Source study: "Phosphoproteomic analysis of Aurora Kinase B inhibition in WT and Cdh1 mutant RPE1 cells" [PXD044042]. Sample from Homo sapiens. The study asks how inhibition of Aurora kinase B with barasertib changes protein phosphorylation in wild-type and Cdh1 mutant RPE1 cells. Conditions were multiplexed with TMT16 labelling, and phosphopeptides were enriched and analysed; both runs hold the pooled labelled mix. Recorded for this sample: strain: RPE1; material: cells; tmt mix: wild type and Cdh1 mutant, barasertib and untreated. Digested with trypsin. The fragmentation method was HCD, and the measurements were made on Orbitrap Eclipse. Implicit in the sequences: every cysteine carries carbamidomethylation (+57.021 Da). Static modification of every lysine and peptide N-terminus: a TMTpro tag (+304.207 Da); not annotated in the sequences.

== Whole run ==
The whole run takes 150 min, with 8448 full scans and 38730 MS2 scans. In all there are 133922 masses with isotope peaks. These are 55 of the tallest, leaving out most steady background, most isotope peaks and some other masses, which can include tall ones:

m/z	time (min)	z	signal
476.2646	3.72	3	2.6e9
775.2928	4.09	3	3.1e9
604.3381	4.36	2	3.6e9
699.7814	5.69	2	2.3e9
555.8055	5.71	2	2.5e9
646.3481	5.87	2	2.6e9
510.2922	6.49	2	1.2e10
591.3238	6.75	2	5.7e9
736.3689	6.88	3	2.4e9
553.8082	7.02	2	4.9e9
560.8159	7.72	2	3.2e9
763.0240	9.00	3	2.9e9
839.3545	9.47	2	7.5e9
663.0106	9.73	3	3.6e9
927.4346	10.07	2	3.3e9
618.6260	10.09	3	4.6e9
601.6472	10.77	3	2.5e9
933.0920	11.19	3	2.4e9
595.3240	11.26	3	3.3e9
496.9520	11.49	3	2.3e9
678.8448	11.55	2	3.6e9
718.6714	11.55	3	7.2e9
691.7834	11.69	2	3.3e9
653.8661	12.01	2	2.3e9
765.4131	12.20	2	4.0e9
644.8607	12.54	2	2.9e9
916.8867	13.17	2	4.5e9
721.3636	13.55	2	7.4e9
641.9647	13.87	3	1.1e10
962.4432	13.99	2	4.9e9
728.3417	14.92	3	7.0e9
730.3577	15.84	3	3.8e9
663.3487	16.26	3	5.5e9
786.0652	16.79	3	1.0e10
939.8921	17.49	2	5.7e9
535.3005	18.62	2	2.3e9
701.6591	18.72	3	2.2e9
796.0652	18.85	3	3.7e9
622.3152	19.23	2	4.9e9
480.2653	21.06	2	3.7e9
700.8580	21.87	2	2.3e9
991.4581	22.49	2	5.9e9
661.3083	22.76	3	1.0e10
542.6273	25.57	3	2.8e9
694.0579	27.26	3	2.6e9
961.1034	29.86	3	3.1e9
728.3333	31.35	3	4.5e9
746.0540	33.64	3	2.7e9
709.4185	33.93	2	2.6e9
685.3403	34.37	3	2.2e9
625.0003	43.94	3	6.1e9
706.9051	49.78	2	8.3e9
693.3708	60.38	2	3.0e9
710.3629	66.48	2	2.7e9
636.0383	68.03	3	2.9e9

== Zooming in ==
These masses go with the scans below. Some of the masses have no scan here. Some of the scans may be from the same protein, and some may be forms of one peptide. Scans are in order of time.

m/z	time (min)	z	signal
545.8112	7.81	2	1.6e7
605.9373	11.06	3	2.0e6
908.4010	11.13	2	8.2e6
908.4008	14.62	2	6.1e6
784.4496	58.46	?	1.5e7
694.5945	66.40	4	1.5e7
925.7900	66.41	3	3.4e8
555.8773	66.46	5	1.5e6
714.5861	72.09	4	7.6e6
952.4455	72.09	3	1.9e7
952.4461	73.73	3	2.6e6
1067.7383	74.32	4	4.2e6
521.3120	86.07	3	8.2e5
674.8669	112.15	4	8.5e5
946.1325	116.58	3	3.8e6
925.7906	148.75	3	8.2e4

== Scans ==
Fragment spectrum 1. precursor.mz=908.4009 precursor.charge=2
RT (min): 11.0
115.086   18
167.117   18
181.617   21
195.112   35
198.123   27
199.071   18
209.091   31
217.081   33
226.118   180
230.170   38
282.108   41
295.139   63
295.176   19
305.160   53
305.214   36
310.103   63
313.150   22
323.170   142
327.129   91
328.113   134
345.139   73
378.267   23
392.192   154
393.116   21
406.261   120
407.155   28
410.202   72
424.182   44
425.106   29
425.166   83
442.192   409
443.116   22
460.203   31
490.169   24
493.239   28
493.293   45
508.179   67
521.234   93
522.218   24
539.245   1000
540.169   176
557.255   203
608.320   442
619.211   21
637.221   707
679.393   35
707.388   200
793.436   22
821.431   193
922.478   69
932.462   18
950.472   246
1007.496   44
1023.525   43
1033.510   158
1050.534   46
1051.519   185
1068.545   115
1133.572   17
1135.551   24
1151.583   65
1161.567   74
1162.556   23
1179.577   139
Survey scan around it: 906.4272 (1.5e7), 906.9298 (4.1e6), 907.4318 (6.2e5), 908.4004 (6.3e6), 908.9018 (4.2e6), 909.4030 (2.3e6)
Matched peaks: 167.12 (internal PP-28); 195.11 (internal PP); 198.12 (internal QP-28); 217.08 (y2-98); 226.12 (internal QP); 305.21 (cleaved tag); 323.17 (internal QPP); 345.14 (y3-98); 378.27 (a1); 393.12 (internal PQS[+79.9663]); 406.26 (b1); 425.11 (y3-18); 442.19 (y4-98); 443.12 (y3); 490.17 (internal PPQS[+79.9663]); 493.29 (b2); 539.25 (y5-98); 540.17 (y4); 608.32 (b3); 619.21 (y5-18); 637.22 (y5); 679.39 (a4); 707.39 (b4); 793.44 (a5); 821.43 (b5); 922.48 (a6); 932.46 (b6-18); 950.47 (b6); 1023.53 (a7); 1033.51 (b7-18); 1051.52 (b7); 1151.58 (a8); 1161.57 (b8-18); 1162.56 (b8-17); 1179.58 (b8)
Best candidate: TSDVNETQPPQS[+79.9663]E (confidence 0.99)

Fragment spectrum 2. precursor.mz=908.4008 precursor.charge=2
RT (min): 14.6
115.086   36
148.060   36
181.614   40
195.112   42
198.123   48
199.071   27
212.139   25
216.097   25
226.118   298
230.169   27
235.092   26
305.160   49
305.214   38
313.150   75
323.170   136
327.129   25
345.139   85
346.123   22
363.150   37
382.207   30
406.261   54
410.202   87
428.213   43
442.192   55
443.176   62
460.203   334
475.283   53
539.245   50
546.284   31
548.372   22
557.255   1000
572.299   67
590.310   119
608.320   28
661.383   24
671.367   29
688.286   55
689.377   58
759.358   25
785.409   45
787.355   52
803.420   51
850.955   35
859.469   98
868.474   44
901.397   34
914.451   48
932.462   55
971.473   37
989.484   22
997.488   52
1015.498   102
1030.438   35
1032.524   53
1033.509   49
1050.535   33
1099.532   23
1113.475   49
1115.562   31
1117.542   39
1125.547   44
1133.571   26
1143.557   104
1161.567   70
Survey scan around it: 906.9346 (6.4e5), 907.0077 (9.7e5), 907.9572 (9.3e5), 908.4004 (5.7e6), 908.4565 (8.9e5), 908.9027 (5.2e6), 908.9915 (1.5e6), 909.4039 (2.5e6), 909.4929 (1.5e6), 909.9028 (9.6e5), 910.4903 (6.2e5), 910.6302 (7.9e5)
Matched peaks: 148.06 (y1); 195.11 (internal PP); 198.12 (internal QP-28); 216.10 (internal QS); 226.12 (internal QP); 235.09 (y2); 305.21 (cleaved tag); 313.15 (internal PQS); 323.17 (internal QPP); 345.14 (y3-18); 346.12 (y3-17); 363.15 (y3); 406.26 (b1); 410.20 (internal PPQS); 442.19 (y4-18); 443.18 (y4-17); 460.20 (y4); 475.28 (b2-98); 539.25 (y5-18); 557.26 (y5); 590.31 (b3-98); 688.29 (b3); 689.38 (b4-98); 759.36 (a4); 787.36 (b4); 803.42 (b5-98); 901.40 (b5); 932.46 (b6-98); 1030.44 (b6); 1033.51 (b7-98); 1113.48 (b7-18); 1161.57 (b8-98)
Best candidate: TS[+79.9663]DVNETQPPQSE (confidence 0.98)

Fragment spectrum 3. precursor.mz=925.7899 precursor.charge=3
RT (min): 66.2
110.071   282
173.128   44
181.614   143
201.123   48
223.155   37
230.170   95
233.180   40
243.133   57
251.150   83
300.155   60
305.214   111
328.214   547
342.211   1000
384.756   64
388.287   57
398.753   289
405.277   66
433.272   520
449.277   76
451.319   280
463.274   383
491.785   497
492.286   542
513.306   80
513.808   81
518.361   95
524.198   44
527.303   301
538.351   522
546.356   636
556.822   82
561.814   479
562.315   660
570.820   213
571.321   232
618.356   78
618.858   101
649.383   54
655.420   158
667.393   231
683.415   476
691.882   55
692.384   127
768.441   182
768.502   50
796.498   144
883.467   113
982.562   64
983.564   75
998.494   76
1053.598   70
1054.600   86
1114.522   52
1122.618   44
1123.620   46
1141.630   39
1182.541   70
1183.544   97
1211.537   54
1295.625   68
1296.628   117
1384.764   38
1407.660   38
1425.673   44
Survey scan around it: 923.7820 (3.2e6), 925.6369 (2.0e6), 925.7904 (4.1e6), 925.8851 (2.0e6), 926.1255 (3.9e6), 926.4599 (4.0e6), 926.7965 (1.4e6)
Matched peaks: 110.07 (imm. H); 173.13 (internal SL-28); 201.12 (internal SL); 223.16 (internal LH-28); 243.13 (internal LE); 251.15 (internal LH); 300.16 (internal LEG); 305.21 (cleaved tag); 342.21 (b3^2); 398.75 (b4^2); 405.28 (a1); 433.27 (b1); 451.32 (y1); 463.27 (b5^2); 491.79 (b6^2); 492.29 (b6^2 13C); 518.36 (a2); 527.30 (b7^2); 538.35 (y2); 546.36 (b2); 561.81 (b8-18^2); 562.32 (b8-18^2 13C); 570.82 (b8^2); 571.32 (b8^2 13C); 618.36 (b9-18^2); 618.86 (b9-18^2 13C); 649.38 (y3-18); 655.42 (a3); 667.39 (y3); 683.42 (b3); 691.88 (b10^2); 768.44 (y4); 768.50 (a4); 796.50 (b4); 883.47 (y5); 982.56 (b6); 983.56 (b6 13C); 998.49 (y6); 1053.60 (b7); 1054.60 (b7 13C); 1122.62 (b8-18); 1123.62 (b8-18 13C); 1182.54 (y8-98); 1183.54 (y8-98 13C); 1295.63 (y9-98)
Best candidate: QLHLEGASLELS[+79.9663]DDDTESK (confidence 0.95)

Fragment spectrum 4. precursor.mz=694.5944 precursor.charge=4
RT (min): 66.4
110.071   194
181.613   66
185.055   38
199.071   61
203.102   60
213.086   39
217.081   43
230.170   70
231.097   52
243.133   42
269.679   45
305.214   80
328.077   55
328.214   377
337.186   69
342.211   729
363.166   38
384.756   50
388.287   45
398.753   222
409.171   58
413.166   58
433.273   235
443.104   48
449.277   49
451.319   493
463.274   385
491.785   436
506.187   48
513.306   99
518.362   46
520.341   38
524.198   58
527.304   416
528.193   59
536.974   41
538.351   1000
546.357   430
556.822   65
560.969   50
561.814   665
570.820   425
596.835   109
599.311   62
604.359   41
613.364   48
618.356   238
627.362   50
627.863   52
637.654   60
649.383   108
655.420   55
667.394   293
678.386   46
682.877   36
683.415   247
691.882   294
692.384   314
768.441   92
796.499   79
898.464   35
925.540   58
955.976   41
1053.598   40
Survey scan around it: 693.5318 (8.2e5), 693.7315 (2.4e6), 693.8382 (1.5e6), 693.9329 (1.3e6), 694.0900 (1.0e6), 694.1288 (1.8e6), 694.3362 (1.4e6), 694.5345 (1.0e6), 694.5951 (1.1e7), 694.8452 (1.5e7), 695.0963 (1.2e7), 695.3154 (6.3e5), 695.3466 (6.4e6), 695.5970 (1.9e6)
Same neutral mass as scan 3, in a different charge state and at about the same time. Recurring here: that scan's b7, b7^2, b8^2, b10^2, y1, y2, y3 and y4.
Matched peaks: 110.07 (imm. H); 199.07 (internal DT-18); 203.10 (internal TE-28); 213.09 (internal TE-18); 217.08 (internal DT); 231.10 (internal TE); 243.13 (internal LE); 269.68 (y2^2); 305.21 (cleaved tag); 342.21 (b3^2); 398.75 (b4^2); 433.27 (b1); 451.32 (y1); 463.27 (b5^2); 491.79 (b6^2); 518.36 (a2); 520.34 (y2-18); 527.30 (b7^2); 538.35 (y2); 546.36 (b2); 561.81 (b8-18^2); 570.82 (b8^2); 618.36 (b9-18^2); 627.36 (b9^2); 627.86 (b9^2 13C); 649.38 (y3-18); 655.42 (a3); 667.39 (y3); 682.88 (b10-18^2); 683.42 (b3); 691.88 (b10^2); 692.38 (b10^2 13C); 768.44 (y4); 796.50 (b4); 925.54 (b5); 1053.60 (b7)
Best candidate: QLHLEGASLELS[+79.9663]DDDTESK (confidence 0.65) or QLHLEGAS[+79.9663]LELSDDDTESK (confidence 0.30)

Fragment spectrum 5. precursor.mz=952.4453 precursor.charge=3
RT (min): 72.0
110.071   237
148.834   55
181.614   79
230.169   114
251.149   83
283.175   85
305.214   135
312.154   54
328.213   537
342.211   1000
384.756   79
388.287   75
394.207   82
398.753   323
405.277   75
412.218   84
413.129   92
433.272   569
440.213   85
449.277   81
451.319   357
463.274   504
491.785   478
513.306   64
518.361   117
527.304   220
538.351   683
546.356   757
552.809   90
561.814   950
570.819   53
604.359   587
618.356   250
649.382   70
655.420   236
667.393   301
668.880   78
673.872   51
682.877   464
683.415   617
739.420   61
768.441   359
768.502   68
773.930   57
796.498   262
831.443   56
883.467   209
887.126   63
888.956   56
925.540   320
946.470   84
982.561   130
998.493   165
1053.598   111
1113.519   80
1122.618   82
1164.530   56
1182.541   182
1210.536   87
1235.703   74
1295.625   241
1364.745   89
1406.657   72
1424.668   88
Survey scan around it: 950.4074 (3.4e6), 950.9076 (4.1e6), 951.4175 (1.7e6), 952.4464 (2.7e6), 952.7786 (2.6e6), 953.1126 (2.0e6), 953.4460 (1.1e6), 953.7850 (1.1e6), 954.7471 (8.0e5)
Relative to scan 3, the neutral mass is about 79.97 Da heavier. Recurring here: scan 3's b7, b7^2, y1, y2, y3, y4, y5 and y6.
Matched peaks: 110.07 (imm. H); 251.15 (internal LH); 305.21 (cleaved tag); 342.21 (b3^2); 398.75 (b4^2); 405.28 (a1); 433.27 (b1); 451.32 (y1); 463.27 (b5^2); 491.79 (b6^2); 518.36 (a2); 527.30 (b7^2); 538.35 (y2); 546.36 (b2); 561.81 (b8-98^2); 618.36 (b9-98^2); 649.38 (y3-18); 655.42 (a3); 667.39 (y3); 682.88 (b10-98^2); 683.42 (b3); 739.42 (b11-98^2); 768.44 (y4); 768.50 (a4); 796.50 (b4); 883.47 (y5); 925.54 (b5); 982.56 (b6); 998.49 (y6); 1053.60 (b7); 1113.52 (y7); 1122.62 (b8-98); 1182.54 (y8-98); 1235.70 (b9-98); 1295.63 (y9-98); 1364.75 (b10-98); 1424.67 (y10-98)
Best candidate: QLHLEGAS[+79.9663]LELS[+79.9663]DDDTESK (confidence 0.99)

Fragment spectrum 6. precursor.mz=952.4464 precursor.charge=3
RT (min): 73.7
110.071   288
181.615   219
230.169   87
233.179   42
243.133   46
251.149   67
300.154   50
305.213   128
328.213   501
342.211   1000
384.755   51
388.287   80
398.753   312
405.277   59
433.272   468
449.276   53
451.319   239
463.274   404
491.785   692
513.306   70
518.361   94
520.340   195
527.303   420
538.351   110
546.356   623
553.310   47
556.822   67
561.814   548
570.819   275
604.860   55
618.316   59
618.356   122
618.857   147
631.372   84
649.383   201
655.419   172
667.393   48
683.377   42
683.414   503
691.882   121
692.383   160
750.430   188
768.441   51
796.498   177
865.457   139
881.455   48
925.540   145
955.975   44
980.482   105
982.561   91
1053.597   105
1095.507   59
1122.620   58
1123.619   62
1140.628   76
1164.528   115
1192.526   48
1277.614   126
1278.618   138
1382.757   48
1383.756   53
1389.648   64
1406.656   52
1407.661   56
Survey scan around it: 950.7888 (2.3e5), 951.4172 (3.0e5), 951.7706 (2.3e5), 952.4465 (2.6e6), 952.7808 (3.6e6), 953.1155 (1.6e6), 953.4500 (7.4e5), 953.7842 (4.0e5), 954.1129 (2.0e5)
Same precursor as scan 5, but 2 min later. A modification may sit on another residue here, which would move the fragments between the two sites. Recurring here: scan 5's b5^2, b6, b6^2, b7, b7^2, y1, y2 and y3.
Matched peaks: 110.07 (imm. H); 243.13 (internal LE); 251.15 (internal LH); 300.15 (internal LEG); 305.21 (cleaved tag); 342.21 (b3^2); 398.75 (b4^2); 405.28 (a1); 433.27 (b1); 451.32 (y1); 463.27 (b5^2); 491.79 (b6^2); 518.36 (a2); 520.34 (y2-18); 527.30 (b7^2); 538.35 (y2); 546.36 (b2); 561.81 (b8-18^2); 570.82 (b8^2); 618.36 (b9-18^2); 618.86 (b9-18^2 13C); 649.38 (y3-18); 655.42 (a3); 667.39 (y3); 683.41 (b3); 691.88 (b10^2); 692.38 (b10^2 13C); 750.43 (y4-98); 796.50 (b4); 865.46 (y5-98); 925.54 (b5); 980.48 (y6-98); 982.56 (b6); 1053.60 (b7); 1095.51 (y7-98); 1122.62 (b8-18); 1123.62 (b8-18 13C); 1140.63 (b8); 1382.76 (b10); 1383.76 (b10 13C)
Best candidate: QLHLEGASLELS[+79.9663]DDDT[+79.9663]ESK (confidence 0.55) or QLHLEGASLELS[+79.9663]DDDTES[+79.9663]K (confidence 0.40)

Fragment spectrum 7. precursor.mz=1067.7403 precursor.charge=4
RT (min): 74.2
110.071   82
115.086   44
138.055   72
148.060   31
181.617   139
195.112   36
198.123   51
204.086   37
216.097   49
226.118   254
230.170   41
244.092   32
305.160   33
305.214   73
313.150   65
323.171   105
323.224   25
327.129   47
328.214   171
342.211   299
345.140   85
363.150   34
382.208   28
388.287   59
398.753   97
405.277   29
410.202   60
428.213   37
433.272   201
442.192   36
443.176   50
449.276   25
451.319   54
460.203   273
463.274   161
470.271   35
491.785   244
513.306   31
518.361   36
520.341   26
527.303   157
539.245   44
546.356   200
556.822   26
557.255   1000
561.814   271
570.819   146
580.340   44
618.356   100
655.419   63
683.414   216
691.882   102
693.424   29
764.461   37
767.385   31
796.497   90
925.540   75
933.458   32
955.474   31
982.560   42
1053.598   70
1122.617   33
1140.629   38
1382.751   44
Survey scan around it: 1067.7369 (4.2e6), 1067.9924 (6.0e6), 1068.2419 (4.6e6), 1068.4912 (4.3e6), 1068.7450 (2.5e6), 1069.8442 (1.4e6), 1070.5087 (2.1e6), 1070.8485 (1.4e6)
Matched peaks: 110.07 (imm. H); 148.06 (y1); 195.11 (internal PP); 198.12 (internal QP-28); 216.10 (internal QS); 226.12 (internal QP); 244.09 (internal NE); 305.21 (cleaved tag); 313.15 (internal PQS); 323.17 (internal QPP); 342.21 (b3^2); 345.14 (y3-18); 363.15 (y3); 398.75 (b4^2); 405.28 (a1); 410.20 (internal PPQS); 433.27 (b1); 442.19 (y4-18); 443.18 (y4-17); 460.20 (y4); 463.27 (b5^2); 491.79 (b6^2); 518.36 (a2); 520.34 (internal SK); 527.30 (b7^2); 539.25 (y5-18); 546.36 (b2); 557.26 (y5); 561.81 (b8-18^2); 570.82 (b8^2); 618.36 (b9-18^2); 655.42 (a3); 683.41 (b3); 691.88 (b10^2); 796.50 (b4); 925.54 (b5); 955.47 (b15-98^2); 982.56 (b6); 1053.60 (b7); 1122.62 (b8-18); 1140.63 (b8); 1382.75 (b10)
Best candidate: QLHLEGASLELS[+79.9663]DDDTESKTS[+79.9663]DVNETQPPQSE (confidence 0.20) or QLHLEGASLELS[+79.9663]DDDTES[+79.9663]KTSDVNETQPPQSE (confidence 0.20) or QLHLEGASLELS[+79.9663]DDDTESKT[+79.9663]SDVNETQPPQSE (confidence 0.10) or QLHLEGASLELS[+79.9663]DDDT[+79.9663]ESKTSDVNETQPPQSE (confidence 0.10)

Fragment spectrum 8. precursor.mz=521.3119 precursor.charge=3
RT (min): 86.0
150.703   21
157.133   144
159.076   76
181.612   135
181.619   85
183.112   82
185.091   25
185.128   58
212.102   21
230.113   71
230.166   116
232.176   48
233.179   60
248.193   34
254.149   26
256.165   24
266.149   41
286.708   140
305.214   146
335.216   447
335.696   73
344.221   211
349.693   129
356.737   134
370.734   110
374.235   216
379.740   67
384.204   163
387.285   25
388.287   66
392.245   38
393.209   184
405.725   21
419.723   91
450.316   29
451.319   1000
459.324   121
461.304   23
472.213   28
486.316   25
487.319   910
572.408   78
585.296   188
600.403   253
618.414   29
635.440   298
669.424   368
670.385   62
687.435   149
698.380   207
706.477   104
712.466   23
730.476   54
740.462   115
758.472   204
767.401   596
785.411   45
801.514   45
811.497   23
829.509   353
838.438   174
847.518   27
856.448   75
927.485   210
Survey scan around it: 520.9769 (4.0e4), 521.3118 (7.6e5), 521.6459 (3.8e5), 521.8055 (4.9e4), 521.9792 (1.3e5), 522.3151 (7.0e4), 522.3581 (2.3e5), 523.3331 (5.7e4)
Matched peaks: 157.13 (internal AL-28); 159.08 (internal SA); 185.13 (internal AL); 212.10 (internal SAA-18); 230.11 (internal SAA); 256.17 (internal AAL); 305.21 (cleaved tag); 451.32 (y1); 472.21 (b1); 487.32 (b2-98); 585.30 (b2); 600.40 (b3-98); 618.41 (y3-17); 635.44 (y3); 670.39 (a3); 687.44 (b4-98); 698.38 (b3); 706.48 (y4); 758.47 (b5-98); 767.40 (b4-18); 785.41 (b4); 829.51 (b6-98); 838.44 (b5-18); 847.52 (y6-17); 856.45 (b5); 927.49 (b6)
Best candidate: S[+79.9663]LLSAALAK (confidence 0.99)

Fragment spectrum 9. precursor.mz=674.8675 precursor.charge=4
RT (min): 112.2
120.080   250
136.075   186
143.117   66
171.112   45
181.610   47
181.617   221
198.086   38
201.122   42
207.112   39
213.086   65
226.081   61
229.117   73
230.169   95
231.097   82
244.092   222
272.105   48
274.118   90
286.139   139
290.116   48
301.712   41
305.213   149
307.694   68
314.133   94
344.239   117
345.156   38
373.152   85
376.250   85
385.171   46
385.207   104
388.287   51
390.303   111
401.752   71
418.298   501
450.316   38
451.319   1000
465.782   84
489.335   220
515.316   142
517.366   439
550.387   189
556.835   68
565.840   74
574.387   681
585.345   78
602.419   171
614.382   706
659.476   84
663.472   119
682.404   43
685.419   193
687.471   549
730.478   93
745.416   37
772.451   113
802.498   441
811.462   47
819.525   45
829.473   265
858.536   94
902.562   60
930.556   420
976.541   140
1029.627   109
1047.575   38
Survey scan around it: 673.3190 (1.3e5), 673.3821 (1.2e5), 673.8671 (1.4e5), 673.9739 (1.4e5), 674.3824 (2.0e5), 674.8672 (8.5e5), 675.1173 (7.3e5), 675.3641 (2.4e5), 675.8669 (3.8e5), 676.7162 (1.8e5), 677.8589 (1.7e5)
Matched peaks: 120.08 (imm. F); 136.08 (imm. Y); 143.12 (internal GL-28); 171.11 (internal GL); 201.12 (internal VT); 213.09 (internal TE-18); 229.12 (internal LD); 231.10 (internal TE); 244.09 (internal DQ); 272.11 (internal TGM-18); 286.14 (internal GLD); 290.12 (internal TGM); 305.21 (cleaved tag); 307.69 (y2^2); 385.21 (internal VGLD); 390.30 (a1); 418.30 (b1); 451.32 (y1); 517.37 (b2); 574.39 (b3); 614.38 (y2); 659.48 (a4); 685.42 (y3); 687.47 (b4); 772.45 (y4); 802.50 (b5); 811.46 (y5-18); 829.47 (y5); 902.56 (a6); 930.56 (b6); 976.54 (y6); 1029.63 (b7); 1047.58 (y7)
Best candidate: IVGLDQVTGMTETAFGSAYK (confidence 0.99)

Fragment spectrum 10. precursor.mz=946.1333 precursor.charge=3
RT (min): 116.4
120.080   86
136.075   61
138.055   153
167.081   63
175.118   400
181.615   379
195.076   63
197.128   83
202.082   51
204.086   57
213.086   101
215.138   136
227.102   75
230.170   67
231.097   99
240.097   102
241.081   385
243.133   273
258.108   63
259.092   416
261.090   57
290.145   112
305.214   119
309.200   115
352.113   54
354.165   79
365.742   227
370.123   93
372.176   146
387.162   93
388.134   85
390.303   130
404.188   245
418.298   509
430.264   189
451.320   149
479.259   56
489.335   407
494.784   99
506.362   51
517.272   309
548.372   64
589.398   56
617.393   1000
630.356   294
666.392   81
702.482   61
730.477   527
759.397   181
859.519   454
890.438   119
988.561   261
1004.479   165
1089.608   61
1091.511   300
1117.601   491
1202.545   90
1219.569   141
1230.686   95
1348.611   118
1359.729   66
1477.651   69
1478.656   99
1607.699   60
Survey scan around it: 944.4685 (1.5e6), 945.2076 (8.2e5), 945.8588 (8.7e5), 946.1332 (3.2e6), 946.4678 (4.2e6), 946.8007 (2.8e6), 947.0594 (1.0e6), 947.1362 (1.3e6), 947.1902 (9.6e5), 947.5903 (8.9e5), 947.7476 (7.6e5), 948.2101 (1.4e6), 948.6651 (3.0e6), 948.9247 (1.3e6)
Matched peaks: 175.12 (y1); 202.08 (internal SN); 215.14 (internal LE-28); 231.10 (internal EE-28); 240.10 (internal EQ-18); 241.08 (internal EE-18); 243.13 (internal LE); 258.11 (internal EQ); 259.09 (internal EE); 261.09 (internal ME); 290.15 (y2); 305.21 (cleaved tag); 354.17 (internal LEE-18); 370.12 (internal EEE-18); 372.18 (internal LEE); 387.16 (y3-17); 388.13 (internal EEE); 390.30 (a1); 404.19 (y3); 418.30 (b1); 489.34 (b2); 517.27 (y4); 589.40 (a3); 617.39 (b3); 630.36 (y5); 702.48 (a4); 730.48 (b4); 759.40 (y6); 859.52 (b5); 890.44 (y7); 988.56 (b6); 1004.48 (y8); 1089.61 (a7); 1091.51 (y9); 1117.60 (b7); 1202.55 (y10-17); 1219.57 (y10); 1230.69 (b8); 1348.61 (y11); 1359.73 (b9); 1477.65 (y12); 1478.66 (y12 13C)
Best candidate: IAQLEEELEEEQSNMELLNDR (confidence 0.99)

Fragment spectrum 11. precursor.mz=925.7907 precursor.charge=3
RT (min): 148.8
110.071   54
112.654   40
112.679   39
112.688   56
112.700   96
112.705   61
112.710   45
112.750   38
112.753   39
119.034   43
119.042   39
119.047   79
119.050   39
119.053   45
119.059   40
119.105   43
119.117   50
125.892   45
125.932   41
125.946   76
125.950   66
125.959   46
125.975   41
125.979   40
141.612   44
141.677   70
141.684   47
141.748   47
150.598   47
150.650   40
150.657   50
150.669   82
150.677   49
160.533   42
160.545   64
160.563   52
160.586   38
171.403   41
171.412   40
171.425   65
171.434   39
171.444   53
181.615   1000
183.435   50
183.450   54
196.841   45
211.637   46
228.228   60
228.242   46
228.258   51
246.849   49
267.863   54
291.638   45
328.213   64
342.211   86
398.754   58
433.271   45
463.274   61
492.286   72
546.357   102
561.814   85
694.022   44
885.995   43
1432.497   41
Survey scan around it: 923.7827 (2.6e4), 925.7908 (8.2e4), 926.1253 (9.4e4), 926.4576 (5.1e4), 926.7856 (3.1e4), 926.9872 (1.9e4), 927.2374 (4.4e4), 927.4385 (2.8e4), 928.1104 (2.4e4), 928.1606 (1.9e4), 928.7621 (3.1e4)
Matched peaks: 110.07 (imm. H); 342.21 (b3^2); 398.75 (b4^2); 433.27 (b1); 463.27 (b5^2); 546.36 (b2); 561.81 (b8-98^2)
Best candidate: QLHLEGAS[+79.9663]LELSDDDTESK (confidence 0.50) or QLHLEGASLELSDDDTES[+79.9663]K (confidence 0.20) or QLHLEGASLELSDDDT[+79.9663]ESK (confidence 0.15) or QLHLEGASLELS[+79.9663]DDDTESK (confidence 0.10)

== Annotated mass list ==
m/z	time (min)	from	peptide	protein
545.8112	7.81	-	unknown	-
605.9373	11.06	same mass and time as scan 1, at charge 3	TSDVNETQPPQS[+79.9663]E	MYH10
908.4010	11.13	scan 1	TSDVNETQPPQS[+79.9663]E	MYH10
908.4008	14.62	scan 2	TS[+79.9663]DVNETQPPQSE	MYH10
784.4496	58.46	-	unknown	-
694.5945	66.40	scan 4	QLHLEGASLELS[+79.9663]DDDTESK (site uncertain)	MYH10
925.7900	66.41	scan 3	QLHLEGASLELS[+79.9663]DDDTESK	MYH10
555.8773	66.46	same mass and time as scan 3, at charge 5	QLHLEGASLELS[+79.9663]DDDTESK	MYH10
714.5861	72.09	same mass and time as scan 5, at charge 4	QLHLEGAS[+79.9663]LELS[+79.9663]DDDTESK	MYH10
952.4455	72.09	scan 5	QLHLEGAS[+79.9663]LELS[+79.9663]DDDTESK	MYH10
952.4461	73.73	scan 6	QLHLEGASLELS[+79.9663]DDDT[+79.9663]ESK (site uncertain)	MYH10
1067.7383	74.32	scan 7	QLHLEGASLELS[+79.9663]DDDTESKTS[+79.9663]DVNETQPPQSE (only a guess)	MYH10, if the peptide is right
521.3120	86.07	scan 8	S[+79.9663]LLSAALAK	PDZD8
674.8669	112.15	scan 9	IVGLDQVTGMTETAFGSAYK	MYH10
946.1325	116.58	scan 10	IAQLEEELEEEQSNMELLNDR	MYH10
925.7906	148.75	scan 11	QLHLEGAS[+79.9663]LELSDDDTESK (site uncertain)	MYH10

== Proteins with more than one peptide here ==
- Scans 1, 2, 3, 4, 5, 6, 9, 10 and 11: 4 peptides of Myosin-10 (MYH10, P35580). These scans cover residues 625-644, 1738-1758 and 1945-1976 of its 1976 residues. Scan 7 may belong here too.